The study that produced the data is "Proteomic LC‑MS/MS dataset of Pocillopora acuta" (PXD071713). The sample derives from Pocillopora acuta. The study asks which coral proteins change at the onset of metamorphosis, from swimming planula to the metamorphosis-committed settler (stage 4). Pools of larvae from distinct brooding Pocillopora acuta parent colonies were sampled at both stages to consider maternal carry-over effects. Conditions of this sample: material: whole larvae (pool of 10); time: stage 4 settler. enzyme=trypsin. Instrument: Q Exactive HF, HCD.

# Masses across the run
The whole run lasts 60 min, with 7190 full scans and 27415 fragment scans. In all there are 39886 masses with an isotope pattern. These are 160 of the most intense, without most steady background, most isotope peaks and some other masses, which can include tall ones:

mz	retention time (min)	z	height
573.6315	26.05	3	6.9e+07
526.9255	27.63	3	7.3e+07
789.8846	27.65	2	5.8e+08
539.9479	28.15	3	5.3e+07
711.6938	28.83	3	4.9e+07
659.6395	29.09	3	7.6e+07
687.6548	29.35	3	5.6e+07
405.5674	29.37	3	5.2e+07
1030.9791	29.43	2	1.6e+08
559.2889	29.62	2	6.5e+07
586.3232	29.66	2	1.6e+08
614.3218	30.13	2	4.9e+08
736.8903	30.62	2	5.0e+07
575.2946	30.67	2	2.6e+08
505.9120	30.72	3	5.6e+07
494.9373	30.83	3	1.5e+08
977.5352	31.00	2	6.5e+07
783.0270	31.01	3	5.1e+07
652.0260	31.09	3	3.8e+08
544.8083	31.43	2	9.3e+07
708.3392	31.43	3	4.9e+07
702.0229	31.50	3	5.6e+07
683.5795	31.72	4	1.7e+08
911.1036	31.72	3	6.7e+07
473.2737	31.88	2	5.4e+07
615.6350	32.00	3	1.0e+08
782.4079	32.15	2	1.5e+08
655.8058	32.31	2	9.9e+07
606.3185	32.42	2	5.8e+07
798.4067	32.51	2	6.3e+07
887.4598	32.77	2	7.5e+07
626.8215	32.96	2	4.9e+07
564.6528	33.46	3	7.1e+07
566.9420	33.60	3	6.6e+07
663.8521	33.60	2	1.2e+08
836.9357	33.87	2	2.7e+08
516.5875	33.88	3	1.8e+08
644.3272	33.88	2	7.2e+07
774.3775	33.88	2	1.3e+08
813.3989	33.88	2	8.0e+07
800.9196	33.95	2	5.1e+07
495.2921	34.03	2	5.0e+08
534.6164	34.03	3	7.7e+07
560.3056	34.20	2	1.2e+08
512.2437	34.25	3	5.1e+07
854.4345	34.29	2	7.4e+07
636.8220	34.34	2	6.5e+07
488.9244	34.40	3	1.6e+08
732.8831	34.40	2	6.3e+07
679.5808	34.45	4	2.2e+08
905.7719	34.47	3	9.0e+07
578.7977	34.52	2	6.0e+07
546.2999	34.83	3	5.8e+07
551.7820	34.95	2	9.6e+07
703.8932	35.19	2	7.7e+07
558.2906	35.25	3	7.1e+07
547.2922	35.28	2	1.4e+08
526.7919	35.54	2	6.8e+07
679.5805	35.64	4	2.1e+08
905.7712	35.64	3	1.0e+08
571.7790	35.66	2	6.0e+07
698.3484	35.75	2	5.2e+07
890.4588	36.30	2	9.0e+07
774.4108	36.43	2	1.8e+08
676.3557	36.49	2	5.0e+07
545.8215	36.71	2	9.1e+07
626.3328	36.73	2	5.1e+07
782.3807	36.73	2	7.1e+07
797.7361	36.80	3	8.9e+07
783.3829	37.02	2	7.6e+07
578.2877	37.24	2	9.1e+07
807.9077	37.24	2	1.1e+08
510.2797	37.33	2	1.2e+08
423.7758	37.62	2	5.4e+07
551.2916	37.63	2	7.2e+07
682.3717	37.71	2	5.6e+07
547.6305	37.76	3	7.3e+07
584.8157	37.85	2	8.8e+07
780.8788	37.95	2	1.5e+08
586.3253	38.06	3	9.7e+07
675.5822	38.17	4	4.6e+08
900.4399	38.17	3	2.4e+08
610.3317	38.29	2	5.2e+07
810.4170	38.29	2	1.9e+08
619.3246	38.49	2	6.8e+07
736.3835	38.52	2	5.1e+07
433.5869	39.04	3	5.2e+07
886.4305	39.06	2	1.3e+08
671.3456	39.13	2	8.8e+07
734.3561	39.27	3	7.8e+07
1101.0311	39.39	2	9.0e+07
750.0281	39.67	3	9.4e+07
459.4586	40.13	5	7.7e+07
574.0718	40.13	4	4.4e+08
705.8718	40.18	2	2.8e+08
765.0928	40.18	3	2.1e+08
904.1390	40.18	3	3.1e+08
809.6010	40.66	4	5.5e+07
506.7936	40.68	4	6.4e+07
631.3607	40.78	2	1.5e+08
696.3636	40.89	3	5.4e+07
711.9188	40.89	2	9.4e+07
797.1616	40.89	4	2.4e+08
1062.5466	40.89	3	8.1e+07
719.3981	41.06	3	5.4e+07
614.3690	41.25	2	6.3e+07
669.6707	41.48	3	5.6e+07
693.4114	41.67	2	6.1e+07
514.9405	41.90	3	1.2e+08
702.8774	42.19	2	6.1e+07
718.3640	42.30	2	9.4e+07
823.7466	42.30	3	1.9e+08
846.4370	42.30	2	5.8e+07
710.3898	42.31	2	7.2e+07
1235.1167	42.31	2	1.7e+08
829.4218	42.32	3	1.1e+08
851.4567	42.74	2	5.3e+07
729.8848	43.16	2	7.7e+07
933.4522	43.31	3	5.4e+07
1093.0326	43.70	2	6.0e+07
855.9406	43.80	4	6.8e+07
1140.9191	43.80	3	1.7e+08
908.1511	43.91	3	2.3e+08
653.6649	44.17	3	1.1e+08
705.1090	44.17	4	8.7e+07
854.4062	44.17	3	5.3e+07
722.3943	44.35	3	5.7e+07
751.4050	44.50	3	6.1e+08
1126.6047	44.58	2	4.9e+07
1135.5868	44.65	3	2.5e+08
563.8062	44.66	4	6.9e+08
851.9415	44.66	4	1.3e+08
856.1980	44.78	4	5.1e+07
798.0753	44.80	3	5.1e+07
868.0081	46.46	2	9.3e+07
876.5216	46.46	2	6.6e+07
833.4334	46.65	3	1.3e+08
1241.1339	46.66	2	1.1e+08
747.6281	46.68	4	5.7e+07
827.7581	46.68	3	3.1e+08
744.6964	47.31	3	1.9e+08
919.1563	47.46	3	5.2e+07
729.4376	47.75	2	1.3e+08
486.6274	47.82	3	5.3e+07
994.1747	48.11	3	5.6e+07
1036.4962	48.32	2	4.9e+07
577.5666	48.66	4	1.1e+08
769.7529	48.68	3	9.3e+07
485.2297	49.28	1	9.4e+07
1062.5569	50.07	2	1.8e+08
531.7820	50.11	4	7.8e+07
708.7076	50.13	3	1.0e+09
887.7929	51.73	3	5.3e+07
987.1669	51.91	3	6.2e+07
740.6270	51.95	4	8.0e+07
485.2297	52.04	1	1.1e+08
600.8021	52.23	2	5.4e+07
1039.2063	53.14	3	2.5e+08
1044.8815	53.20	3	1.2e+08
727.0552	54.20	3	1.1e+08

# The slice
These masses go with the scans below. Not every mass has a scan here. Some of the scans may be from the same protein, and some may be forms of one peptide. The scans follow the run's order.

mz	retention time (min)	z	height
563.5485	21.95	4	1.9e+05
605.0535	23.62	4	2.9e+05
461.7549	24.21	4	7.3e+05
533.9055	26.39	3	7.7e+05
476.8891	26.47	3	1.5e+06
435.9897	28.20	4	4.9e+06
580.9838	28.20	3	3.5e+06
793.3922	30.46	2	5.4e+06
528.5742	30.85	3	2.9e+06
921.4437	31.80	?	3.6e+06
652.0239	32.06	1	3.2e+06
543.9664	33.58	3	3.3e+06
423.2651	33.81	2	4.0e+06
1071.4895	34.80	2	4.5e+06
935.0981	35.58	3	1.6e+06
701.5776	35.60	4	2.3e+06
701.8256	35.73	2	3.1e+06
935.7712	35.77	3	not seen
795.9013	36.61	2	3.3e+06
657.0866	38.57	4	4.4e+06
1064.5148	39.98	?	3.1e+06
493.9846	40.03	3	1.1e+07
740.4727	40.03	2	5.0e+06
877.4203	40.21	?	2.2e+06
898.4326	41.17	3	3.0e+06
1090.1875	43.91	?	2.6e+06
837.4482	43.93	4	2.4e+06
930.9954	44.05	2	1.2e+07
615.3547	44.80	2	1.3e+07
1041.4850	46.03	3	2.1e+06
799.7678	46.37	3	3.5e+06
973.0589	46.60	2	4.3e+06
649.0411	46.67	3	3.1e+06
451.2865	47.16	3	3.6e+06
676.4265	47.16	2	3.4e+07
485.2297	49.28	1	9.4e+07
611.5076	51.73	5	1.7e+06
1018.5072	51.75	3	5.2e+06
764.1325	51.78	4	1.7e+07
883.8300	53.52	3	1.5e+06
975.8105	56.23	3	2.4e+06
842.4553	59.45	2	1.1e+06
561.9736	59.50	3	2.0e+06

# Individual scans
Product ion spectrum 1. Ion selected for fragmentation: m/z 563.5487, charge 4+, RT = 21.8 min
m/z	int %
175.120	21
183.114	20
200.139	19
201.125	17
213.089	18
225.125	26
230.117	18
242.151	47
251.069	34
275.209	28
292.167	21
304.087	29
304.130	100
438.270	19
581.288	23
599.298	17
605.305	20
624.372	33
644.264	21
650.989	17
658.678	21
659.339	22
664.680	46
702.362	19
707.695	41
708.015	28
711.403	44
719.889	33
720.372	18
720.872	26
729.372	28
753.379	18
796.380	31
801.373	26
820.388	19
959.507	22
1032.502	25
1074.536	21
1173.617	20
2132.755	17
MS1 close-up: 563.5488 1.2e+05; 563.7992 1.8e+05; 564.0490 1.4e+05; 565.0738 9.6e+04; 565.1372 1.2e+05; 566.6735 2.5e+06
Candidates, best first:
1. LQQTNVEHKVDTFSSVYKK | 99%
Protein: 40S ribosomal protein S7 (pdam_00024937, A0A3M6TMR9, Pocillopora damicornis)
Identified fragments:
242.151  b(2)
711.403  y(6)
719.889  y(12)(2+)
624.372  y(5)
796.380  b(7)-NH3
275.209  y(2)
225.125  b(2)-NH3
959.507  y(8)
1074.536  y(9)
605.305  b(16)(3+)
1173.617  y(10)
438.270  y(3)
702.362  b(18)(3+)

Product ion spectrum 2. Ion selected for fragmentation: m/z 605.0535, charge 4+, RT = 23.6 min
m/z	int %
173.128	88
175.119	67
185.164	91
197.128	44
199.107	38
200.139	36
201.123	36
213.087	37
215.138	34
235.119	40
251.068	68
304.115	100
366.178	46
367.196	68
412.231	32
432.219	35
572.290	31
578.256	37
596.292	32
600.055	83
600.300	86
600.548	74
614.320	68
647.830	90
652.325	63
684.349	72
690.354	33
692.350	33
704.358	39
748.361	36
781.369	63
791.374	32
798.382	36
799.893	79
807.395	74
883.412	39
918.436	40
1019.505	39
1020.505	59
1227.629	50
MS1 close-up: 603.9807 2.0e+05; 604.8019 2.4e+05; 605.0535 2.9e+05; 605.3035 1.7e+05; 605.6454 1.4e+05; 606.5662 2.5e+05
Candidates, best first:
1. EC(+57.02)KEELEAAKPVIHEGIDYGK via the M+2 peak | 90%
Protein: Calponin-homology (CH) domain-containing protein (PMEA_00016115, A0AAU9X3I7, Pocillopora meandrina)
Identified fragments:
600.300  precursor-NH3(4+)
600.548  precursor-NH3(4+)+i
367.196  y(3)
614.320  y(11)(2+)
652.325  y(6)
781.369  y(7)
1227.629  y(11)
918.436  y(8)
572.290  y(20)(4+)

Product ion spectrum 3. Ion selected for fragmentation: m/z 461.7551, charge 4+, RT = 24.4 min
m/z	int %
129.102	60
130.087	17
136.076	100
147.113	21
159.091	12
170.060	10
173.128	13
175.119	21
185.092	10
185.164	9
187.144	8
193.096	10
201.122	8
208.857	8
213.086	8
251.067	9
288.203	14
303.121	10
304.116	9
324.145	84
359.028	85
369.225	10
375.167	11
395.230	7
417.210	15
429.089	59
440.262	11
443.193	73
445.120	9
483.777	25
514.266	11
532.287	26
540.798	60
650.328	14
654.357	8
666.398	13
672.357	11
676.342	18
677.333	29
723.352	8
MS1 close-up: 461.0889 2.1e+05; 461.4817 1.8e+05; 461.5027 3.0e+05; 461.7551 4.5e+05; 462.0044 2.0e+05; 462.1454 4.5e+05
Candidates, best first:
1. KFPYGGLNSGRPVTPPR via the M+1 peak | 99%
Protein: Serine/threonine-protein phosphatase (pdam_00003687, A0A3M6UEC5, Pocillopora damicornis)
Identified fragments:
136.076  imm. Y
540.798  y(10)(2+)
532.287  y(10)-NH3(2+)
483.777  y(9)(2+)
175.119  y(1)
650.328  b(6)
666.398  y(6)
375.167  int(PYGG)
440.262  y(8)(2+)
369.225  y(3)
654.357  y(13)(2+)
395.230  int(PVTP)

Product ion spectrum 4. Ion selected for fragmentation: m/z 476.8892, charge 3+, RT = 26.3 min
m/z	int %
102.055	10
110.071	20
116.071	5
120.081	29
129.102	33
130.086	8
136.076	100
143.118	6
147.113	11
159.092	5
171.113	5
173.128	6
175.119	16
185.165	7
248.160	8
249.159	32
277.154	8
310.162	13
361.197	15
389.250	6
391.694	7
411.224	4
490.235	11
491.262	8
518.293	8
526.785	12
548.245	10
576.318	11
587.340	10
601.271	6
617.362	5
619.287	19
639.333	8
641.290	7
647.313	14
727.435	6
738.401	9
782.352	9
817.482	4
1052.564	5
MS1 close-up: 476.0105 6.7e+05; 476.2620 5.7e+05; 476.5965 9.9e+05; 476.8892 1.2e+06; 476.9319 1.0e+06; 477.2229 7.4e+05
Candidates, best first:
1. FDREVYEEWR | 99%
Protein: 60S ribosomal protein L10 (PMEA_00025846, A0AAU9VVH7, Pocillopora meandrina)
Identified fragments:
136.076  imm. Y
120.081  imm. F
619.287  y(4)
175.119  y(1)
361.197  y(2)
647.313  b(5)
490.235  y(3)
102.055  imm. E
548.245  b(4)
782.352  y(5)
641.290  y(9)(2+)
601.271  y(4)-H2O
159.092  imm. W

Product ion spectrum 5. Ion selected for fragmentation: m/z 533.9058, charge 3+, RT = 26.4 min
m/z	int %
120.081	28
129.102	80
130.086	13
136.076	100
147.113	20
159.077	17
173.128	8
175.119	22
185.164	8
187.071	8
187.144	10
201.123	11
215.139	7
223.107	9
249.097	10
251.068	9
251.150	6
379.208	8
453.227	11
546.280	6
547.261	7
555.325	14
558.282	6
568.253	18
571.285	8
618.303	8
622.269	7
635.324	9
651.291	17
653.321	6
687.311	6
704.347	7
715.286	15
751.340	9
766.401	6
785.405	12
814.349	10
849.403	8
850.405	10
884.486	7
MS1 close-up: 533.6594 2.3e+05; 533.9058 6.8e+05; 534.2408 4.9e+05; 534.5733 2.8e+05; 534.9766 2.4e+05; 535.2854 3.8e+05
Candidates, best first:
1. QHIANASYM(+15.99)DMFR | 99%
Protein: Rhodanese domain-containing protein (pdam_00009037, A0A3M6T997, Pocillopora damicornis)
Identified fragments:
136.076  imm. Y
120.081  imm. F
175.119  y(1)
568.253  y(4)
651.291  y(5)-CH4SO
159.077  int(AS)
715.286  y(5)
453.227  y(3)
814.349  y(6)-CH4SO
249.097  b(2)-NH3
635.324  b(6)
618.303  b(6)-NH3
379.208  b(3)
547.261  b(5)-NH3
704.347  b(7)-H2O
251.150  int(HI)
546.280  b(5)-H2O

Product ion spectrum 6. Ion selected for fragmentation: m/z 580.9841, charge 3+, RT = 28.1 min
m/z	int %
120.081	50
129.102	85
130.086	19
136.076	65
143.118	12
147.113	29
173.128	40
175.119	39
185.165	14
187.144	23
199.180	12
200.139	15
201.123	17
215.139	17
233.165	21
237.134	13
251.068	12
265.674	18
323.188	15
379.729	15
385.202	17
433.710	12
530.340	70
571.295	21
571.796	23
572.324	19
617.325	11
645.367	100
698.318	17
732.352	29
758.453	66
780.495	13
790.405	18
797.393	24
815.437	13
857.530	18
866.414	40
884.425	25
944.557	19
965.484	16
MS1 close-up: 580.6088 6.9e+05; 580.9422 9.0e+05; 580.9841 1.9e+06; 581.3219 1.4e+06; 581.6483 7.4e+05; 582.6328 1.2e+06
Candidates, best first:
1. LFGHENVSVLDGGLKR | 90%
Protein: Rhodanese domain-containing protein (pdam_00009037, A0A3M6T997, Pocillopora damicornis)
Identified fragments:
645.367  y(6)
530.340  y(5)
758.453  y(7)
120.081  imm. F
866.414  b(8)-H2O
175.119  y(1)
884.425  b(8)
797.393  b(7)
233.165  a(2)
944.557  y(9)
265.674  y(5)(2+)
698.318  b(6)
965.484  b(9)-H2O
200.139  y(3)-NH3(2+)
379.729  y(7)(2+)
323.188  y(6)(2+)
433.710  b(8)-H2O(2+)

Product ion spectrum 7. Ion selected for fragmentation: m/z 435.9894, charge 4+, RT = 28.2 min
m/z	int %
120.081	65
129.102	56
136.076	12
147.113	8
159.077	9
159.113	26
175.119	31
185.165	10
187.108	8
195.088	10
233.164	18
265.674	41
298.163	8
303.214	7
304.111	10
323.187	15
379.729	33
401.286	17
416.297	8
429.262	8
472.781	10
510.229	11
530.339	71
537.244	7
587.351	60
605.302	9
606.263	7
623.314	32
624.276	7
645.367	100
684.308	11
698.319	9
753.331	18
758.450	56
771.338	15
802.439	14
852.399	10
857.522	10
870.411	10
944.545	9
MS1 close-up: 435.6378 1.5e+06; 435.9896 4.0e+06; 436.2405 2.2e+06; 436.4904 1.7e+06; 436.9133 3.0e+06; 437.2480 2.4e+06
The same neutral mass as scan 6, at another charge and at about the same time. Shared peaks include scan 6's y(1), y(5), y(5)(2+), y(6), y(6)(2+), y(7), y(7)(2+) and y(9).
Candidates, best first:
1. LFGHENVSVLDGGLKR | 99%
Protein: Rhodanese domain-containing protein (pdam_00009037, A0A3M6T997, Pocillopora damicornis)
Identified fragments:
645.367  y(6)
530.339  y(5)
120.081  imm. F
758.450  y(7)
265.674  y(5)(2+)
379.729  y(7)(2+)
175.119  y(1)
159.113  int(VS-CO)
233.164  a(2)
323.187  y(6)(2+)
195.088  int(GH)
857.522  y(8)
472.781  y(9)(2+)
698.319  b(6)
944.545  y(9)
187.108  int(VS)
429.262  y(8)(2+)
416.297  y(3)
303.214  y(2)

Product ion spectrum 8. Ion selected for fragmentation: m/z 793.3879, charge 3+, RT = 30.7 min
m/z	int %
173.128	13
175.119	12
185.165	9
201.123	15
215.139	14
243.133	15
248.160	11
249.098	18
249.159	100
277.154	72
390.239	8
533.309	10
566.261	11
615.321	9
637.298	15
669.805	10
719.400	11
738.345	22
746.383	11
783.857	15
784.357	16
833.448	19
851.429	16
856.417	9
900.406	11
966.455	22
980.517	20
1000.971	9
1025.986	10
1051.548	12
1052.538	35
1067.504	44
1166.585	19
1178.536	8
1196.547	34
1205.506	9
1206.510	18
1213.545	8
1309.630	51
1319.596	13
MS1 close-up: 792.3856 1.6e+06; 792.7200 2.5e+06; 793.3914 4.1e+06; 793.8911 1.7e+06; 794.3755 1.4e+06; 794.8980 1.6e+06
Candidates, best first:
1. IVDPERAESYETEINTLENR | 60%
2. none of these | 40%
Protein: Calponin-homology (CH) domain-containing protein (PMEA_00016115, A0AAU9X3I7, Pocillopora meandrina), if the peptide is right
Identified fragments:
175.119  y(1)
746.383  y(6)
1025.986  y(17)(2+)
615.321  y(5)-NH3
185.165  a(2)
Likely also present: YILETDLTAC(+57.02)GTTK (2+), giving y(2) 248.160, b(2) 277.154, b(3) 390.239, y(5) 566.261, y(6) 637.298, y(7) 738.345, y(8) 851.429, y(9) 966.455, y(10) 1067.504, y(11) 1196.547, y(12) 1309.630

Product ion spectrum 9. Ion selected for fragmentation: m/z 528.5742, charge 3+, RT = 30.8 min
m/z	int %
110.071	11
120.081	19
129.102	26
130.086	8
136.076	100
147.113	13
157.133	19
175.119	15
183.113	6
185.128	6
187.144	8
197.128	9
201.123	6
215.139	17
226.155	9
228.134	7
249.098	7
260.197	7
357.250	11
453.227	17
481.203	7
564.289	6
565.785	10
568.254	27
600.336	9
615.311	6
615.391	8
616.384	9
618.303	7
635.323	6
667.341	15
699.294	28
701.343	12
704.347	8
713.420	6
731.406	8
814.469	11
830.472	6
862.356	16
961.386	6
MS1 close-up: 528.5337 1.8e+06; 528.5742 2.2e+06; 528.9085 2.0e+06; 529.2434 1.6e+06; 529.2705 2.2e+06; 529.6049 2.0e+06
Compared with scan 5, the neutral mass is about 15.99 Da lighter. Shared peaks include scan 5's b(6), y(1), y(3) and y(4). Shifted by that mass: that scan's y(5) to 699.294.
Candidates, best first:
1. QHIANASYMDMFR | 99%
Protein: Rhodanese domain-containing protein (pdam_00009037, A0A3M6T997, Pocillopora damicornis)
Identified fragments:
136.076  imm. Y
699.294  y(5)
568.254  y(4)
120.081  imm. F
157.133  int(IA-CO)
453.227  y(3)
862.356  y(6)
175.119  y(1)
110.071  imm. H
704.347  b(7)-H2O
249.098  b(2)-NH3
618.303  b(6)-NH3
635.323  b(6)
185.128  int(IA)
564.289  b(5)

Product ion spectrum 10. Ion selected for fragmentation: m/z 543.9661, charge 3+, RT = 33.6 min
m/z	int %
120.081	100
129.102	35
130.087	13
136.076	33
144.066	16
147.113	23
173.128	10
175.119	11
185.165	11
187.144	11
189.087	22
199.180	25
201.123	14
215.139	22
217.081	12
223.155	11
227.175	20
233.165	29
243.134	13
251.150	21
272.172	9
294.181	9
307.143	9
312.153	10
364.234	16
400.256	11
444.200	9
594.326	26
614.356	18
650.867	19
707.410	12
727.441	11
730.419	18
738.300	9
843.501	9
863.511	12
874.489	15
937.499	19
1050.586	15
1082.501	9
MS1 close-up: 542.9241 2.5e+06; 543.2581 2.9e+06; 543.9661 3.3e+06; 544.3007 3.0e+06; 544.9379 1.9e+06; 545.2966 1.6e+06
Candidates, best first:
1. DTILHIADKESLFK | 99%
Protein: phosphoethanolamine N-methyltransferase (pdam_00007213, A0A3M6USB1, Pocillopora damicornis)
Identified fragments:
120.081  imm. F
129.102  y(1)-H2O
594.326  y(10)(2+)
147.113  y(1)
189.087  a(2)
937.499  y(8)
650.867  y(11)(2+)
364.234  int(ILH)
1050.586  y(9)
130.087  y(1)-NH3
707.410  y(12)(2+)
217.081  b(2)
312.153  b(3)-H2O
294.181  y(2)

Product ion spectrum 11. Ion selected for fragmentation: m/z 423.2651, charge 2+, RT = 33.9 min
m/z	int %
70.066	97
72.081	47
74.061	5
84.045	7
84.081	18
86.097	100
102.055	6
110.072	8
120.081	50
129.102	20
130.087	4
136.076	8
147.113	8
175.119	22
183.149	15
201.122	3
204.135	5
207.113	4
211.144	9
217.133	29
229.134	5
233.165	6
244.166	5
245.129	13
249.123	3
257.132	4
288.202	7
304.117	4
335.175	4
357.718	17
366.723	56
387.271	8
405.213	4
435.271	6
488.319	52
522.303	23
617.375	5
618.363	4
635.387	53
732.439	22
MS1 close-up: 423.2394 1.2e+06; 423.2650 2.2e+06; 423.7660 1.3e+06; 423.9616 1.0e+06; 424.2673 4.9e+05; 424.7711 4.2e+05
Candidates, best first:
1. LPFTIVR | 98%
Protein: NmrA-like family domain-containing protein 1 (PMEA_00016858, A0AAU9VQE1, Pocillopora meandrina)
Identified fragments:
86.097  imm. L/I
70.066  imm. P
366.723  y(6)(2+)
635.387  y(5)
488.319  y(4)
120.081  imm. F
72.081  imm. V
217.133  int(PF-CO)
732.439  y(6)
175.119  y(1)
357.718  y(6)-H2O(2+)
183.149  a(2)
245.129  int(PF)
211.144  b(2)
387.271  y(3)
617.375  y(5)-H2O
74.061  imm. T
618.363  y(5)-NH3
249.123  int(FT)

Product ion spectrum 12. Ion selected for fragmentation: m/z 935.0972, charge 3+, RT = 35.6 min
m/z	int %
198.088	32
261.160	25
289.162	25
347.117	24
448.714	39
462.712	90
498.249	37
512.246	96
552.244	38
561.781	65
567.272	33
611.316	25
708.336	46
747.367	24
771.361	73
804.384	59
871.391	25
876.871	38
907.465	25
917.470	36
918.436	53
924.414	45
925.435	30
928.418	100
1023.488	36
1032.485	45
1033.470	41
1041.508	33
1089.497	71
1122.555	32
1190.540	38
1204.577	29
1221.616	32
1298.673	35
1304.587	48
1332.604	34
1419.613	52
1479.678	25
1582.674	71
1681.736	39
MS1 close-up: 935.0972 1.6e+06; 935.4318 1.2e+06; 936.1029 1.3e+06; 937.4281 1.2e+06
Candidates, best first:
1. GSAVNKDDHVVVYDNTGNFGFFMGGR | 99%
Protein: Rhodanese domain-containing protein (pdam_00009037, A0A3M6T997, Pocillopora damicornis)
Identified fragments:
512.246  b(10)(2+)
462.712  b(9)(2+)
771.361  y(7)
1582.674  y(14)
1089.497  y(10)
561.781  b(11)(2+)
918.436  y(8)
1419.613  y(13)
1304.587  y(12)
924.414  b(9)
1681.736  y(15)
1190.540  y(11)
1023.488  b(10)
567.272  y(5)
1122.555  b(11)
1221.616  b(12)
198.088  b(3)-H2O
611.316  b(12)(2+)
289.162  y(3)

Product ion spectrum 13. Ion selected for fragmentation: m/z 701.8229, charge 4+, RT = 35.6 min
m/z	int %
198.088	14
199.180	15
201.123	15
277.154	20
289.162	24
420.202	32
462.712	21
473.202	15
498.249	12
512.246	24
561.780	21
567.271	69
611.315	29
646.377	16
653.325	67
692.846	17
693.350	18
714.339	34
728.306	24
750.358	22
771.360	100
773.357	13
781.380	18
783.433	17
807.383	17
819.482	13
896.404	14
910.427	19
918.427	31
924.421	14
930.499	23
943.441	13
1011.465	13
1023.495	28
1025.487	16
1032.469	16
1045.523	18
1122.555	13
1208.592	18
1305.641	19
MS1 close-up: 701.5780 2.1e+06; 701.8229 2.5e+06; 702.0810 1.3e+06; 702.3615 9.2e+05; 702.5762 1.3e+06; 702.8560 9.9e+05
Candidates, best first:
1. GSAVNKDDHVVVYDNTGNFGFFMGGR via the M+1 peak | 70%
2. GSAVNKDDHVVVYDNTGN(+0.98)FGFFMGGR | 20%
3. GSAVNKDDHVVVYDN(+0.98)TGNFGFFMGGR | 10%
A deamidated peptide is hard to tell from a heavier isotope of the unmodified one.
Protein: Rhodanese domain-containing protein (pdam_00009037, A0A3M6T997, Pocillopora damicornis)
Identified fragments for the first candidate:
771.360  y(7)
567.271  y(5)
714.339  y(6)
420.202  y(4)
918.427  y(8)
611.315  b(12)(2+)
512.246  b(10)(2+)
289.162  y(3)
750.358  b(14)(2+)
462.712  b(9)(2+)
561.780  b(11)(2+)
693.350  b(13)(2+)+i
692.846  b(13)(2+)
807.383  b(15)(2+)
1032.469  y(9)
473.202  int(NKDD)
924.421  b(9)
198.088  b(3)-H2O
1122.555  b(11)
943.441  b(18)(2+)

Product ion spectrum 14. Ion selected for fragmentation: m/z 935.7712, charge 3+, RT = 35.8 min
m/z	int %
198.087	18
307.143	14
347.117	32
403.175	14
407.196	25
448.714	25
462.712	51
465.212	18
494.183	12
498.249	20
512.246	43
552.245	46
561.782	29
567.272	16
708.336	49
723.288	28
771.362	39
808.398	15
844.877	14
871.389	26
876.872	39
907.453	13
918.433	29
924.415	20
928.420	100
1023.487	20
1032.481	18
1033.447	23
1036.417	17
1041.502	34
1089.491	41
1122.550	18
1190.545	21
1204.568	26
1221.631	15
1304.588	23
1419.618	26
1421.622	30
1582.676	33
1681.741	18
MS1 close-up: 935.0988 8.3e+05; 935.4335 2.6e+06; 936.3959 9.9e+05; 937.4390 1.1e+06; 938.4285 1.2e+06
Candidates, best first:
1. GSAVNKDDHVVVYDNTGNFGFFMGGR via the M+2 peak | 90%
Protein: Rhodanese domain-containing protein (pdam_00009037, A0A3M6T997, Pocillopora damicornis)
Identified fragments:
462.712  b(9)(2+)
512.246  b(10)(2+)
1089.491  y(10)
771.362  y(7)
1582.676  y(14)
561.782  b(11)(2+)
918.433  y(8)
1419.618  y(13)
1304.588  y(12)
1190.545  y(11)
924.415  b(9)
1023.487  b(10)
1032.481  y(9)
1122.550  b(11)
198.087  b(3)-H2O
1681.741  y(15)
567.272  y(5)
1221.631  b(12)
403.175  y(4)-NH3

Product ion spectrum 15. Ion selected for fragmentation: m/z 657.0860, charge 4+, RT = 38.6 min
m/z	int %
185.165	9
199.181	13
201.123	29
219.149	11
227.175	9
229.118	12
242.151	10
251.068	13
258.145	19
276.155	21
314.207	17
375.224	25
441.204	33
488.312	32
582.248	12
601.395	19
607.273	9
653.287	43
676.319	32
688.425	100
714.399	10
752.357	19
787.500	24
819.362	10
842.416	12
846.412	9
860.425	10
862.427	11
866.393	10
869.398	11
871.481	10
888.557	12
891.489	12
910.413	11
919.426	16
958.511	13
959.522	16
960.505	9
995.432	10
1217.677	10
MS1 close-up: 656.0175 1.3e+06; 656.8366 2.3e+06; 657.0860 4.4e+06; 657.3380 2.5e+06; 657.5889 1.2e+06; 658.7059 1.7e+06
Candidates, best first: unassigned

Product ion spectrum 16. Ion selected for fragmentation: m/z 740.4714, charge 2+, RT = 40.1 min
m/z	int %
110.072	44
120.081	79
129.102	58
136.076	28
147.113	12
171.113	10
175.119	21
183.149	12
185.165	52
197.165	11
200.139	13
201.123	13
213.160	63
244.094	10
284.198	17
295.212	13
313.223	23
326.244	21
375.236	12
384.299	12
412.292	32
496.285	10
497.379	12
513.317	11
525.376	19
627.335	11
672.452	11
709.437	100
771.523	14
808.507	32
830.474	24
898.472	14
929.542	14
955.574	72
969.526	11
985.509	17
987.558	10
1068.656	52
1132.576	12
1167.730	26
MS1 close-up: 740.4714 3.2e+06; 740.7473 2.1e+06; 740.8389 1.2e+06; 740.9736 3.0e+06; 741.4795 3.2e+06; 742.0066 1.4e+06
Candidates, best first:
1. KAIVIFVPVPQIR | 99%
Protein: 40S ribosomal protein S7 (pdam_00024937, A0A3M6TMR9, Pocillopora damicornis)
Identified fragments:
709.437  y(6)
120.081  imm. F
955.574  y(8)
1068.656  y(9)
412.292  b(4)
808.507  y(7)
1167.730  y(10)
313.223  b(3)
175.119  y(1)
525.376  b(5)
284.198  int(AIV)
771.523  b(7)
200.139  b(2)
295.212  b(3)-H2O
384.299  a(4)
497.379  a(5)
672.452  b(6)
513.317  y(4)
496.285  y(4)-NH3
Likely also present: IVLVAVQDSAASHVGVALDSLR (3+), giving b(2) 213.160, b(3) 326.244, y(3) 375.236, y(8) 830.474, y(9) 929.542

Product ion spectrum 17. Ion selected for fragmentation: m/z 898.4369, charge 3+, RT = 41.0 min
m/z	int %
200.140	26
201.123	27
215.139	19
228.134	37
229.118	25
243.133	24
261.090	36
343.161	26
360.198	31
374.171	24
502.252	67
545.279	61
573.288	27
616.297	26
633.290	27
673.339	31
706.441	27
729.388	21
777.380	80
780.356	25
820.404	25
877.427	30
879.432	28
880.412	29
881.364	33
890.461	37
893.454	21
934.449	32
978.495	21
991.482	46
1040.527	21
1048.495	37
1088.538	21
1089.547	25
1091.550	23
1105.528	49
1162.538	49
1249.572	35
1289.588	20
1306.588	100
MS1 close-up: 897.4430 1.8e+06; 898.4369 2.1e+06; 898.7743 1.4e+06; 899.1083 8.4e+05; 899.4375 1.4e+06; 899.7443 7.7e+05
Candidates, best first:
1. EMIIELVTGSSNIGSGGGGGGFQGQGQR | 98%
Protein: RRM domain-containing protein (PMEA_00018001, A0AAU9X6E0, Pocillopora meandrina)
Identified fragments:
1306.588  y(15)
545.279  y(5)
1162.538  y(13)
1105.528  y(12)
991.482  y(10)
228.134  int(NI)
1048.495  y(11)
261.090  b(2)
1249.572  y(14)
934.449  y(9)
673.339  y(6)
360.198  y(3)
877.427  y(8)
201.123  int(VT)
616.297  b(5)
200.140  int(NI-CO)
820.404  y(7)
374.171  b(3)
243.133  int(IE)
729.388  b(6)
215.139  int(IE-CO)

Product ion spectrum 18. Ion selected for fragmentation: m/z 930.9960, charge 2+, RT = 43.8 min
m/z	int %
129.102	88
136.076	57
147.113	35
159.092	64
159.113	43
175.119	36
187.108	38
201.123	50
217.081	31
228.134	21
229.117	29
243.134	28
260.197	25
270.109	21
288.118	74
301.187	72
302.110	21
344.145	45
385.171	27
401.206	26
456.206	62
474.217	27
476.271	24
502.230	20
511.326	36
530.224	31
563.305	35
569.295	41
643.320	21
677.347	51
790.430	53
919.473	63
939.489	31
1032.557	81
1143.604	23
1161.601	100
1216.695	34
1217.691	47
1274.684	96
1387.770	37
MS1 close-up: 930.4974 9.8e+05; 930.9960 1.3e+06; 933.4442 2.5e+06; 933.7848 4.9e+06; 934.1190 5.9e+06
Candidates, best first:
1. SVSEALLELELNSTDLK | 99%
Protein: 40S ribosomal protein S7 (pdam_00024937, A0A3M6TMR9, Pocillopora damicornis)
Identified fragments:
1161.601  y(10)
1274.684  y(11)
129.102  y(1)-H2O
1032.557  y(9)
288.118  int(SEA)
919.473  y(8)
456.206  b(5)-H2O
790.430  y(7)
677.347  y(6)
201.123  int(DL-CO)
159.113  a(2)
569.295  b(6)-H2O
187.108  b(2)
1387.770  y(12)
147.113  y(1)
563.305  y(5)
217.081  int(SE)
229.117  int(DL)
243.134  int(LE)
474.217  b(5)
385.171  b(4)-H2O
401.206  int(SEAL)
260.197  y(2)
476.271  y(4)
270.109  int(SEA-H2O)
228.134  int(LN)

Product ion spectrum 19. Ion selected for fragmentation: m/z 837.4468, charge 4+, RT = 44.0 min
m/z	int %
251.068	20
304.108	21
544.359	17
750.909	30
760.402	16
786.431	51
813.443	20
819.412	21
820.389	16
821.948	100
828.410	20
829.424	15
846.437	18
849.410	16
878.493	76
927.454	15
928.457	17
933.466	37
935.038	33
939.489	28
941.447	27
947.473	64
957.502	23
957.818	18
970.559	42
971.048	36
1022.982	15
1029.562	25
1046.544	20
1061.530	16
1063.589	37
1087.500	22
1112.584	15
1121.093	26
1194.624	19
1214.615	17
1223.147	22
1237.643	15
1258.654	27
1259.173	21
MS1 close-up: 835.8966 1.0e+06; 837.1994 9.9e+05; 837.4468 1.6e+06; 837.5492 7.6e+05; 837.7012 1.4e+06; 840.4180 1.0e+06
Candidates, best first:
1. VLSSVLTEAGFDGEALIAATQDQQIKDQLRK via the M+2 peak | 90%
Protein: DSBA-like thioredoxin domain-containing protein (PMEA_00023262, A0AAU9XFN4, Pocillopora meandrina)
Identified fragments:
821.948  y(14)(2+)
878.493  y(15)(2+)
786.431  y(13)(2+)
970.559  y(17)(2+)
1063.589  y(19)(2+)
935.038  y(16)(2+)
750.909  y(12)(2+)
1258.654  y(23)(2+)
1121.093  y(20)(2+)
1223.147  y(22)(2+)
813.443  y(14)-NH3(2+)
1194.624  y(21)(2+)
544.359  y(4)
1214.615  y(22)-NH3(2+)
1112.584  y(20)-NH3(2+)

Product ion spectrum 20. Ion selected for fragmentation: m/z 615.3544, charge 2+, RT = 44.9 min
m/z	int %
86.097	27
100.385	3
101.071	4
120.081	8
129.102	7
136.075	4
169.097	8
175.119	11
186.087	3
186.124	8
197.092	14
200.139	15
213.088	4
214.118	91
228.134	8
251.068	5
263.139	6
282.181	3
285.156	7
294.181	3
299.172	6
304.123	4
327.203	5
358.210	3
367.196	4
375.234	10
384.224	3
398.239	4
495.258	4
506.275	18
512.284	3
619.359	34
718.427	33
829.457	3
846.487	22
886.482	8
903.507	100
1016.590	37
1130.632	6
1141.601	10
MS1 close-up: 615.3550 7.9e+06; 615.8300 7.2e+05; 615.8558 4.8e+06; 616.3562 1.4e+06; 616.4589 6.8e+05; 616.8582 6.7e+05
Candidates, best first:
1. VNIGQVIMSLR | 99%
Protein: 60S ribosomal protein L10 (PMEA_00025846, A0AAU9VVH7, Pocillopora meandrina)
Identified fragments:
903.507  y(8)
214.118  b(2)
1016.590  y(9)
619.359  y(5)
718.427  y(6)
86.097  imm. L/I
846.487  y(7)
506.275  y(4)
200.139  int(NI-CO)
197.092  b(2)-NH3
175.119  y(1)
375.234  y(3)
886.482  y(8)-NH3
228.134  int(NI)
186.124  a(2)
285.156  int(NIG)
299.172  int(IGQ)
1130.632  y(10)
327.203  b(3)
367.196  b(4)-NH3
398.239  int(IGQV)
101.071  imm. Q
495.258  b(5)-NH3
186.087  int(GQ)
512.284  b(5)
384.224  b(4)
358.210  y(3)-NH3
829.457  y(7)-NH3

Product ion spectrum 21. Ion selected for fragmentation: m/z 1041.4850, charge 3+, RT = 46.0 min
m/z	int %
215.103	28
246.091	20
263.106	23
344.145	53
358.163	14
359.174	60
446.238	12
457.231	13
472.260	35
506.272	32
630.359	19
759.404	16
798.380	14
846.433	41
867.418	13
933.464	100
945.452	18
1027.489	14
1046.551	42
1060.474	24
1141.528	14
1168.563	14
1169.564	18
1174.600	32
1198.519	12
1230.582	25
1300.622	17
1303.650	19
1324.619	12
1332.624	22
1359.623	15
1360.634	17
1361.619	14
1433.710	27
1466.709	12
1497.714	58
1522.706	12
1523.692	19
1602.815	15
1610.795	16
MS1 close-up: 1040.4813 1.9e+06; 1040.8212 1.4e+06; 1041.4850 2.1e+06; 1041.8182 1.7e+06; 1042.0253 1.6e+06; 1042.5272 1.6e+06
Candidates, best first:
1. VDELPLC(+57.02)IHM(+15.99)VSDEYEQLSSEALEAAR via the M+2 peak | 95%
Protein: 60S ribosomal protein L10 (PMEA_00025846, A0AAU9VVH7, Pocillopora meandrina)
Identified fragments:
933.464  y(9)
344.145  b(3)
1046.551  y(10)
846.433  y(8)
1174.600  y(11)
215.103  b(2)
1332.624  y(23)(2+)
630.359  y(6)
1303.650  y(12)
1300.622  y(23)-CH4SO(2+)
759.404  y(7)
798.380  y(14)(2+)
358.163  int(DEL)
457.231  b(4)
1466.709  y(13)
446.238  y(4)

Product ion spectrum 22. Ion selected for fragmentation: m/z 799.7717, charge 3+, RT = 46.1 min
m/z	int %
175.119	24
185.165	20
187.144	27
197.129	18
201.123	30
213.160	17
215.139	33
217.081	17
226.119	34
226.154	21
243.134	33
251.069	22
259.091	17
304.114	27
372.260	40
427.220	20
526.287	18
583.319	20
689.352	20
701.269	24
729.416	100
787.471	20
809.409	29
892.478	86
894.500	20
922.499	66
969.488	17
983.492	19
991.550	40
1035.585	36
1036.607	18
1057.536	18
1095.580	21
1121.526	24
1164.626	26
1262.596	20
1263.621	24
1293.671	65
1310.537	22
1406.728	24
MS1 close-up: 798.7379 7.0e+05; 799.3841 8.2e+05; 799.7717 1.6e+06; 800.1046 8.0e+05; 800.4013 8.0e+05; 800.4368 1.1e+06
Candidates, best first:
1. TLTAVHDAILEELVYPSEIVGK | 90%
Protein: 40S ribosomal protein S7 (pdam_00024937, A0A3M6TMR9, Pocillopora damicornis)
Identified fragments:
729.416  y(7)
892.478  y(8)
922.499  b(9)
1293.671  b(12)
991.550  y(9)
1035.585  b(10)
215.139  b(2)
243.134  int(LE)
809.409  b(8)
187.144  a(2)
1164.626  b(11)
427.220  int(PSEI)
185.165  int(LV-CO)
894.500  a(9)
197.129  b(2)-H2O
526.287  int(PSEIV)
259.091  int(EE)
217.081  int(SE)
213.160  int(LV)

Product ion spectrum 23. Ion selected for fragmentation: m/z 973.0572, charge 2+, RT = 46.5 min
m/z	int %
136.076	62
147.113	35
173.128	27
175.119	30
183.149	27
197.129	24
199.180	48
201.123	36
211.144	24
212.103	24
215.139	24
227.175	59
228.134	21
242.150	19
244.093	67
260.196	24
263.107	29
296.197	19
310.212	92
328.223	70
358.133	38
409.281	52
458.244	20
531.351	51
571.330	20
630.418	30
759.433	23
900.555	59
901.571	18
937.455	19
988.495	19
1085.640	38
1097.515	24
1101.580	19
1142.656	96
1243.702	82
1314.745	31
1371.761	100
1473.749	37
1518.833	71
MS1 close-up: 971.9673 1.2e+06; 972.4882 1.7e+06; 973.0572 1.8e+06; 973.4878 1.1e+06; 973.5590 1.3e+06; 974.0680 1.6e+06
Candidates, best first:
1. IITVFGATGGQGGGVVSALLK | 99%
Protein: NmrA-like family domain-containing protein 1 (PMEA_00016858, A0AAU9VQE1, Pocillopora meandrina)
Identified fragments:
1371.761  y(16)
1142.656  y(13)
310.212  b(3)-H2O
1243.702  y(14)
1518.833  y(17)
328.223  b(3)
900.555  y(10)
227.175  b(2)
409.281  b(4)-H2O
531.351  y(5)
199.180  a(2)
1085.640  y(12)
201.123  int(TV)
147.113  y(1)
1314.745  y(15)
630.418  y(6)
173.128  int(TV-CO)
260.196  y(2)
197.129  int(IT-H2O)
215.139  int(IT)

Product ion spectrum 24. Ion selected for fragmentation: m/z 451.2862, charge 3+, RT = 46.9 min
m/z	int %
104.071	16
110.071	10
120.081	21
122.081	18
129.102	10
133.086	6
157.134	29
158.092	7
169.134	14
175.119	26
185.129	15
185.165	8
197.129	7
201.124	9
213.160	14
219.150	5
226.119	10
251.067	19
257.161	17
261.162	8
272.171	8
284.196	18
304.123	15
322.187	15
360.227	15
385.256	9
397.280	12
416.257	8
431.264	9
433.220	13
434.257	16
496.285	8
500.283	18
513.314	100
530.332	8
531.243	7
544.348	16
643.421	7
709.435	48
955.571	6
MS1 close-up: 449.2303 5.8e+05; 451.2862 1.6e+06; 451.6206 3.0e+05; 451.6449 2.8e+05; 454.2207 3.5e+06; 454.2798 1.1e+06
Compared with scan 16, this peptide measures about 128.09 Da lighter. Recurring here: that scan's y(1), y(4), y(6) and y(8). Shifted by that mass: that scan's b(3) to 185.129 (b(2) here), b(4) to 284.196 (b(3) here), b(5) to 397.280 (b(4) here), b(6) to 544.348 (b(5) here), b(7) to 643.421 (b(6) here).
Candidates, best first:
1. AIVIFVPVPQIR | 99%
Protein: 40S ribosomal protein S7 (pdam_00024937, A0A3M6TMR9, Pocillopora damicornis)
Identified fragments:
513.314  y(4)
709.435  y(6)
157.134  a(2)
175.119  y(1)
120.081  imm. F
284.196  b(3)
257.161  y(4)(2+)
544.348  b(5)
185.129  b(2)
360.227  int(VIF)
169.134  int(VP-CO)
213.160  int(IV)
397.280  b(4)
226.119  int(PQ)
496.285  y(4)-NH3
416.257  y(3)
185.165  int(IV-CO)
643.421  b(6)
197.129  int(VP)
158.092  y(1)-NH3
955.571  y(8)

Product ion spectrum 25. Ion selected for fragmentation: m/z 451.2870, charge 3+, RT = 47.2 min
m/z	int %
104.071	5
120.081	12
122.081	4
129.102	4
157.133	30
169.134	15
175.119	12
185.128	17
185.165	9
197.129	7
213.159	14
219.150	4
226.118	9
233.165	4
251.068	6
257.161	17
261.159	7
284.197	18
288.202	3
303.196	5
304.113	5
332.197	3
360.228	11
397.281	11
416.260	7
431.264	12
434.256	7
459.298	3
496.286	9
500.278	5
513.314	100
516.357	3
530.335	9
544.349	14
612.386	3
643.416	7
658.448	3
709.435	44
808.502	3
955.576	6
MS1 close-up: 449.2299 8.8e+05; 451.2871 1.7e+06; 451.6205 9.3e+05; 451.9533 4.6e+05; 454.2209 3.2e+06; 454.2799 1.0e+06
Same precursor as scan 24 and at about the same time. The peaks in common include that scan's b(5), b(6), y(1), y(3), y(4), y(4)(2+), y(6) and y(8).
Candidates, best first:
1. AIVIFVPVPQIR | 99%
Protein: 40S ribosomal protein S7 (pdam_00024937, A0A3M6TMR9, Pocillopora damicornis)
Identified fragments:
513.314  y(4)
709.435  y(6)
157.133  a(2)
284.197  b(3)
185.128  b(2)
257.161  y(4)(2+)
169.134  int(VP-CO)
213.159  int(IV)
544.349  b(5)
120.081  imm. F
175.119  y(1)
360.228  int(VIF)
397.281  b(4)
185.165  int(IV-CO)
496.286  y(4)-NH3
226.118  int(PQ)
197.129  int(VP)
643.416  b(6)
261.159  int(IF)
416.260  y(3)
955.576  y(8)
233.165  int(IF-CO)
612.386  y(5)
288.202  y(2)
516.357  a(5)
459.298  int(VIFV)
808.502  y(7)

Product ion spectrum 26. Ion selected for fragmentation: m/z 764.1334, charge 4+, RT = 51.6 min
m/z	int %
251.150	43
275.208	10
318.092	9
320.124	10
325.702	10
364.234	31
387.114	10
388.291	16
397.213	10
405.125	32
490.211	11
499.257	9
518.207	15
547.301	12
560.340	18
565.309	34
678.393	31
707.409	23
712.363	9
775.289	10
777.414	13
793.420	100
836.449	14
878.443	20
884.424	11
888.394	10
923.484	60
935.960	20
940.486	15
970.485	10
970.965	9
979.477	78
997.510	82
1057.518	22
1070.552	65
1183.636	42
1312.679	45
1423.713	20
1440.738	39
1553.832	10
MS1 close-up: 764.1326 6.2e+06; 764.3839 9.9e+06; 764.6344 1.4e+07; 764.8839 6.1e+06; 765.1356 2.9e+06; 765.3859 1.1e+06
Candidates, best first:
1. LHISNLDFGVSDSDIQELFSEFGDLKK | 99%
Protein: RRM domain-containing protein (PMEA_00018001, A0AAU9X6E0, Pocillopora meandrina)
Identified fragments:
793.420  b(7)
997.510  b(9)
979.477  y(17)(2+)
1070.552  y(9)
923.484  y(8)
1312.679  y(11)
251.150  b(2)
1183.636  y(10)
1440.738  y(12)
565.309  b(5)
405.125  int(SDSD)
364.234  b(3)
678.393  b(6)
707.409  y(6)
1057.518  y(19)(2+)
878.443  y(15)(2+)
1423.713  y(12)-NH3
560.340  y(5)
388.291  y(3)
940.486  b(8)
836.449  y(7)
777.414  y(13)(2+)
547.301  b(5)-H2O
397.213  b(7)(2+)
320.124  int(DFG)
275.208  y(2)
1553.832  y(13)
318.092  int(DSD)
712.363  y(12)-NH3(2+)
970.965  y(17)-NH3(2+)
499.257  b(9)(2+)

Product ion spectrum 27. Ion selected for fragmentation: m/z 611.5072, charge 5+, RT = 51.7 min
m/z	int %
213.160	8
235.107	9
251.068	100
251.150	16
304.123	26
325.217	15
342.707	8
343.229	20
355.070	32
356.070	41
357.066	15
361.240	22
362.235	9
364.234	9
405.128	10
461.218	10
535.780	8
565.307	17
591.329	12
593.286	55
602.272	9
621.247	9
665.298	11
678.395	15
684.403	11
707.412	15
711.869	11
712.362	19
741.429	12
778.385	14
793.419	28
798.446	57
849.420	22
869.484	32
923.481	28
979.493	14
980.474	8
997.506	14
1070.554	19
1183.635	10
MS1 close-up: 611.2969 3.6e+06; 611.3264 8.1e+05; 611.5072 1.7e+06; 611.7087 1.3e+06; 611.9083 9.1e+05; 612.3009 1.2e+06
Same neutral mass as scan 26, in a different charge state and at about the same time. Recurring here: scan 26's b(5), b(6), b(7), b(9), y(6), y(8), y(9) and y(10).
Candidates, best first:
1. LHISNLDFGVSDSDIQELFSEFGDLKK | 90%
Protein: RRM domain-containing protein (PMEA_00018001, A0AAU9X6E0, Pocillopora meandrina)
Identified fragments:
923.481  y(8)
793.419  b(7)
1070.554  y(9)
712.362  y(12)-NH3(2+)
565.307  b(5)
251.150  b(2)
707.412  y(6)
678.395  b(6)
997.506  b(9)
711.869  y(12)-H2O(2+)
1183.635  y(10)
405.128  int(SDSD)
364.234  b(3)
535.780  y(9)(2+)
980.474  b(9)-NH3

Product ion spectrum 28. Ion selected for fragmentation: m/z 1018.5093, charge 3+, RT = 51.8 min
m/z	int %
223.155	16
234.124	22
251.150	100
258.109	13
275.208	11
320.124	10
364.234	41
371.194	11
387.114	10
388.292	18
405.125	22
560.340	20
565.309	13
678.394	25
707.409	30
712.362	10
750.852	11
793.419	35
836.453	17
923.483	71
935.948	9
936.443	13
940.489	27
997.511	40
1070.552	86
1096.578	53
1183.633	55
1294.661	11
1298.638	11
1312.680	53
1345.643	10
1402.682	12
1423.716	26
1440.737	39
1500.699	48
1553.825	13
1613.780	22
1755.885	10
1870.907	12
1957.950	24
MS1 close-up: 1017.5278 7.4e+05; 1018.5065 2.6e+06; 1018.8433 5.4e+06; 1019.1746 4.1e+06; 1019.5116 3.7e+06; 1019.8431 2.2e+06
The same neutral mass as scan 26, at another charge and at about the same time. Recurring here: scan 26's y(5), y(6), y(7), y(8), y(9), y(11), y(12) and y(13).
Candidates, best first:
1. LHISNLDFGVSDSDIQELFSEFGDLKK | 99%
Protein: RRM domain-containing protein (PMEA_00018001, A0AAU9X6E0, Pocillopora meandrina)
Identified fragments:
251.150  b(2)
1070.552  y(9)
923.483  y(8)
1312.680  y(11)
1096.578  b(10)
1500.699  b(14)
364.234  b(3)
997.511  b(9)
1440.737  y(12)
793.419  b(7)
707.409  y(6)
940.489  b(8)
1423.716  y(12)-NH3
678.394  b(6)
1957.950  y(17)
405.125  int(SDSD)
1613.780  b(15)
560.340  y(5)
388.292  y(3)
836.453  y(7)
223.155  a(2)
258.109  int(QE)
1553.825  y(13)
565.309  b(5)
936.443  b(17)(2+)+i
750.852  b(14)(2+)
275.208  y(2)
1298.638  b(12)
1294.661  y(11)-H2O
371.194  int(IQE)
320.124  int(DFG)
1755.885  y(15)
1345.643  y(24)(2+)
712.362  y(12)-NH3(2+)
935.948  b(17)(2+)

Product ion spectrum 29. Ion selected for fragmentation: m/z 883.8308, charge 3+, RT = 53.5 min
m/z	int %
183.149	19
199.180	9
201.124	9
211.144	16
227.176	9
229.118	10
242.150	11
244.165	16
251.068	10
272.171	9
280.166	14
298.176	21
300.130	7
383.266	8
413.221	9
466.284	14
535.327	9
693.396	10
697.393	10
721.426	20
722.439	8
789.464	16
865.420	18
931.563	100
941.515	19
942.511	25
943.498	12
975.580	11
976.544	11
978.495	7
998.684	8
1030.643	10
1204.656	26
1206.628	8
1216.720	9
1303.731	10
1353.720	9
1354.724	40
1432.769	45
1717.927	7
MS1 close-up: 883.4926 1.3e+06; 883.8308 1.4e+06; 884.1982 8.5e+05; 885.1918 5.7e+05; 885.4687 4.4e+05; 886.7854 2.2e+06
Candidates, best first:
1. LLTEVHPVSVEVEWVPISVGALFK via the M+1 peak | 90%
Protein: DSBA-like thioredoxin domain-containing protein (PMEA_00023262, A0AAU9XFN4, Pocillopora meandrina)
Identified fragments:
931.563  y(9)
1432.769  b(13)
1204.656  b(11)
298.176  int(PIS)
721.426  y(7)
183.149  int(PI-CO)
211.144  int(PI)
466.284  y(9)(2+)
280.166  int(PIS-H2O)
242.150  int(GAL)
976.544  b(9)
1303.731  b(12)
693.396  b(6)
1030.643  y(10)
229.118  int(EV)
199.180  a(2)
227.176  b(2)
535.327  y(5)
1216.720  y(11)
201.124  int(IS)
1717.927  b(15)

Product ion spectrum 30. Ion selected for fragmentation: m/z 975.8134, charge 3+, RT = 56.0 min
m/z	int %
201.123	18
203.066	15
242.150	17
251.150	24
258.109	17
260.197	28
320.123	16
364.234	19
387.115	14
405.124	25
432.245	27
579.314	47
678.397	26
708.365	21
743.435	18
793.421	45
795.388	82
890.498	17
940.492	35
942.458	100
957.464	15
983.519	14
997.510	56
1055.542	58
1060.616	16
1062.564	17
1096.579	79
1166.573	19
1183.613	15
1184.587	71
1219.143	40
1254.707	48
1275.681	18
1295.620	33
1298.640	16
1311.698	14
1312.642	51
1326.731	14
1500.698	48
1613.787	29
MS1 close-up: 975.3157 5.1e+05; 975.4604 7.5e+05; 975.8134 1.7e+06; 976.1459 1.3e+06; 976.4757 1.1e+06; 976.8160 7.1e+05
Relative to scan 27, the neutral mass is about 128.08 Da lighter. Recurring here: that scan's b(2), b(3), b(6), b(7) and b(9). Shifted by that mass: scan 27's y(8) to 795.388 (y(7) here), y(9) to 942.458 (y(8) here), y(10) to 1055.542 (y(9) here).
Candidates, best first:
1. LHISNLDFGVSDSDIQELFSEFGDLK | 99%
Protein: RRM domain-containing protein (PMEA_00018001, A0AAU9X6E0, Pocillopora meandrina)
Identified fragments:
942.458  y(8)
795.388  y(7)
1096.579  b(10)
1184.587  y(10)
1055.542  y(9)
997.510  b(9)
1312.642  y(11)
1500.698  b(14)
579.314  y(5)
793.421  b(7)
940.492  b(8)
1295.620  y(11)-NH3
1613.787  b(15)
260.197  y(2)
432.245  y(4)
678.397  b(6)
405.124  int(SDSD)
251.150  b(2)
364.234  b(3)
201.123  int(IS)
258.109  int(QE)
242.150  int(IQ)
320.123  int(DFG)
1298.640  b(12)
203.066  int(SD)
1183.613  b(11)

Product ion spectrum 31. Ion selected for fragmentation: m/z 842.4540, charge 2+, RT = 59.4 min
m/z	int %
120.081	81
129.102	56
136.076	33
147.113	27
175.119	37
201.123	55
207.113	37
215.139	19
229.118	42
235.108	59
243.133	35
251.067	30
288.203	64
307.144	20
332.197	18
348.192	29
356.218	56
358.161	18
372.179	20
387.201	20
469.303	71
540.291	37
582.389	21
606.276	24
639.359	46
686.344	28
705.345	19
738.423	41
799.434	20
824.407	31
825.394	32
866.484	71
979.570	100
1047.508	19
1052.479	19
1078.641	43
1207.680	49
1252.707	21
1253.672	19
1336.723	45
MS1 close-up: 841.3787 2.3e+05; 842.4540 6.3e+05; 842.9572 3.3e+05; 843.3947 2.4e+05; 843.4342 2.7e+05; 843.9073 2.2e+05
Candidates, best first:
1. SFLEEVLQVVHDLR | 99%
Protein: Pyridoxal kinase (pdam_00007304, A0A3M6V1M7, Pocillopora damicornis)
Identified fragments:
979.570  y(8)
120.081  imm. F
866.484  y(7)
288.203  y(2)
235.108  b(2)
201.123  int(EV-CO)
1207.680  y(10)
639.359  y(5)
1336.723  y(11)
1078.641  y(9)
229.118  int(EV)
738.423  y(6)
540.291  y(4)
175.119  y(1)
207.113  a(2)
243.133  int(LE)
348.192  b(3)
606.276  b(5)
372.179  int(LEE)
705.345  b(6)
215.139  int(LE-CO)
358.161  int(EEV)
Likely also present: FAIVVQLLLGEIPDR (2+), giving b(3) 332.197, y(3) 387.201, y(6) 686.344, y(7) 799.434

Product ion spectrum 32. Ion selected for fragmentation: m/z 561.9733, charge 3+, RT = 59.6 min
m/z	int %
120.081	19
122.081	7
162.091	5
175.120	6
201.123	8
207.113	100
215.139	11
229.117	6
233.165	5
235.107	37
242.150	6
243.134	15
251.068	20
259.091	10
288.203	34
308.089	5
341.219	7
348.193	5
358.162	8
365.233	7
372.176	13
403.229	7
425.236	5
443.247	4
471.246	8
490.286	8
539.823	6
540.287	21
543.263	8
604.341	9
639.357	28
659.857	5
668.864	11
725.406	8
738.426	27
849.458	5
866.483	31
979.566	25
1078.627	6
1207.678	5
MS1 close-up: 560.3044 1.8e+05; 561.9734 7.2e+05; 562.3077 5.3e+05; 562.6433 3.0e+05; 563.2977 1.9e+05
The same neutral mass as scan 31, at another charge and at about the same time. Recurring here: that scan's y(2), y(4), y(5), y(6), y(7), y(8), y(9) and y(10).
Candidates, best first:
1. SFLEEVLQVVHDLR | 99%
Protein: Pyridoxal kinase (pdam_00007304, A0A3M6V1M7, Pocillopora damicornis)
Identified fragments:
207.113  a(2)
235.107  b(2)
288.203  y(2)
866.483  y(7)
639.357  y(5)
738.426  y(6)
979.566  y(8)
540.287  y(4)
120.081  imm. F
243.134  int(LE)
372.176  int(LEE)
668.864  y(11)(2+)
215.139  int(LE-CO)
259.091  int(EE)
604.341  y(10)(2+)
490.286  y(8)(2+)
201.123  int(EV-CO)
358.162  int(EEV)
471.246  int(LEEV)
725.406  y(12)(2+)
341.219  int(VLQ)
403.229  y(3)
539.823  y(9)(2+)
242.150  int(LQ)
175.120  y(1)
229.117  int(EV)
1078.627  y(9)
849.458  y(7)-NH3
348.193  b(3)
1207.678  y(10)
425.236  y(7)-NH3(2+)
659.857  y(11)-H2O(2+)

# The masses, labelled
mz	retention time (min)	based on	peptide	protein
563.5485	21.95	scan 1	LQQTNVEHKVDTFSSVYKK	40S ribosomal protein S7 (A0A3M6TMR9)
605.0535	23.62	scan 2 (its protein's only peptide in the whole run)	EC(+57.02)KEELEAAKPVIHEGIDYGK via the M+2 peak	Calponin-homology (CH) domain-containing protein (A0AAU9X3I7) (rests on one peptide)
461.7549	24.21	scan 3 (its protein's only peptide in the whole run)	KFPYGGLNSGRPVTPPR via the M+1 peak	Serine/threonine-protein phosphatase (A0A3M6UEC5) (rests on one peptide)
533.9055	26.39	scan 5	QHIANASYM(+15.99)DMFR	Rhodanese domain-containing protein (A0A3M6T997)
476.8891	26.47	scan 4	FDREVYEEWR	60S ribosomal protein L10 (A0AAU9VVH7)
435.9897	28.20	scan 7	LFGHENVSVLDGGLKR	Rhodanese domain-containing protein (A0A3M6T997)
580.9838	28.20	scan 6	LFGHENVSVLDGGLKR	Rhodanese domain-containing protein (A0A3M6T997)
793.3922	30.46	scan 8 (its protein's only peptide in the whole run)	IVDPERAESYETEINTLENR (uncertain)	Calponin-homology (CH) domain-containing protein (A0AAU9X3I7), if the peptide is right (rests on one peptide)
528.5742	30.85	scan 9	QHIANASYMDMFR	Rhodanese domain-containing protein (A0A3M6T997)
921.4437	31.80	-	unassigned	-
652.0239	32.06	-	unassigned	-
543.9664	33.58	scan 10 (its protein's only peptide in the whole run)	DTILHIADKESLFK	phosphoethanolamine N-methyltransferase (A0A3M6USB1) (rests on one peptide)
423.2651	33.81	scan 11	LPFTIVR	NmrA-like family domain-containing protein 1 (A0AAU9VQE1)
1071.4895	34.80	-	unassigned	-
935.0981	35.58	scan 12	GSAVNKDDHVVVYDNTGNFGFFMGGR	Rhodanese domain-containing protein (A0A3M6T997)
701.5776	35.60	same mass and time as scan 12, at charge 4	GSAVNKDDHVVVYDNTGNFGFFMGGR	Rhodanese domain-containing protein (A0A3M6T997)
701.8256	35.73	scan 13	GSAVNKDDHVVVYDNTGNFGFFMGGR via the M+1 peak (uncertain)	Rhodanese domain-containing protein (A0A3M6T997)
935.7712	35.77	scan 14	GSAVNKDDHVVVYDNTGNFGFFMGGR via the M+2 peak	Rhodanese domain-containing protein (A0A3M6T997)
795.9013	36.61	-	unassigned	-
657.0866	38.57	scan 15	unassigned	-
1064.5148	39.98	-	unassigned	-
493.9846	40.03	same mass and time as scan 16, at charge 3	KAIVIFVPVPQIR	40S ribosomal protein S7 (A0A3M6TMR9)
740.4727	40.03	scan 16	KAIVIFVPVPQIR	40S ribosomal protein S7 (A0A3M6TMR9)
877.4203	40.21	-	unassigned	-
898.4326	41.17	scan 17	EMIIELVTGSSNIGSGGGGGGFQGQGQR	RRM domain-containing protein (A0AAU9X6E0)
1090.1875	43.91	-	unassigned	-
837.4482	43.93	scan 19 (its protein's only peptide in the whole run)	VLSSVLTEAGFDGEALIAATQDQQIKDQLRK via the M+2 peak	DSBA-like thioredoxin domain-containing protein (A0AAU9XFN4) (rests on one peptide)
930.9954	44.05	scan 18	SVSEALLELELNSTDLK	40S ribosomal protein S7 (A0A3M6TMR9)
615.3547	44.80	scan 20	VNIGQVIMSLR	60S ribosomal protein L10 (A0AAU9VVH7)
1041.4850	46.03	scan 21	VDELPLC(+57.02)IHM(+15.99)VSDEYEQLSSEALEAAR via the M+2 peak	60S ribosomal protein L10 (A0AAU9VVH7)
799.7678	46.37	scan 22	TLTAVHDAILEELVYPSEIVGK	40S ribosomal protein S7 (A0A3M6TMR9)
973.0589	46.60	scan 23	IITVFGATGGQGGGVVSALLK	NmrA-like family domain-containing protein 1 (A0AAU9VQE1)
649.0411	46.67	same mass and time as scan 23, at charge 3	IITVFGATGGQGGGVVSALLK	NmrA-like family domain-containing protein 1 (A0AAU9VQE1)
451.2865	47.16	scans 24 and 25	AIVIFVPVPQIR	40S ribosomal protein S7 (A0A3M6TMR9)
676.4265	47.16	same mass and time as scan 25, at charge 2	AIVIFVPVPQIR	40S ribosomal protein S7 (A0A3M6TMR9)
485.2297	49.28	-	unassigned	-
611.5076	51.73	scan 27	LHISNLDFGVSDSDIQELFSEFGDLKK	RRM domain-containing protein (A0AAU9X6E0)
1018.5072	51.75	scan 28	LHISNLDFGVSDSDIQELFSEFGDLKK	RRM domain-containing protein (A0AAU9X6E0)
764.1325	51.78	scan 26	LHISNLDFGVSDSDIQELFSEFGDLKK	RRM domain-containing protein (A0AAU9X6E0)
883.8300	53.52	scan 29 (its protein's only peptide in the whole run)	LLTEVHPVSVEVEWVPISVGALFK via the M+1 peak	DSBA-like thioredoxin domain-containing protein (A0AAU9XFN4) (rests on one peptide)
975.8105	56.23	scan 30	LHISNLDFGVSDSDIQELFSEFGDLK	RRM domain-containing protein (A0AAU9X6E0)
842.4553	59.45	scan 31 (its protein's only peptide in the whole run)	SFLEEVLQVVHDLR	Pyridoxal kinase (A0A3M6V1M7) (rests on one peptide)
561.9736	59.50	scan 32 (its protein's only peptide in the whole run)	SFLEEVLQVVHDLR	Pyridoxal kinase (A0A3M6V1M7) (rests on one peptide)

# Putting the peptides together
- Scans 1, 16, 18, 22, 24 and 25: 5 peptides of 40S ribosomal protein S7 (pdam_00024937, A0A3M6TMR9, Pocillopora damicornis). These scans cover residues 21-37, 57-69, 114-135 and 154-172 of its 186 residues.
- Scans 4, 20 and 21: 3 peptides of 60S ribosomal protein L10 (PMEA_00025846, A0AAU9VVH7, Pocillopora meandrina). These scans cover residues 43-69, 129-139 and 176-185 of its 215 residues.
- Scans 5, 6, 7, 9, 12, 13 and 14: 3 peptides of Rhodanese domain-containing protein (pdam_00009037, A0A3M6T997, Pocillopora damicornis). These scans cover residues 58-70, 94-119 and 126-141 of its 293 residues.
- Scans 11 and 23: 2 peptides of NmrA-like family domain-containing protein 1 (PMEA_00016858, A0AAU9VQE1, Pocillopora meandrina). These scans cover residues 4-24 and 149-155 of its 312 residues.
- Scans 17, 26, 27, 28 and 30: 3 peptides of RRM domain-containing protein (PMEA_00018001, A0AAU9X6E0, Pocillopora meandrina). These scans cover residues 94-120 and 161-188 of its 246 residues.
- Scans 19 and 29: 2 peptides of DSBA-like thioredoxin domain-containing protein (PMEA_00023262, A0AAU9XFN4, Pocillopora meandrina). These scans cover residues 242-265 and 345-375 of its 427 residues.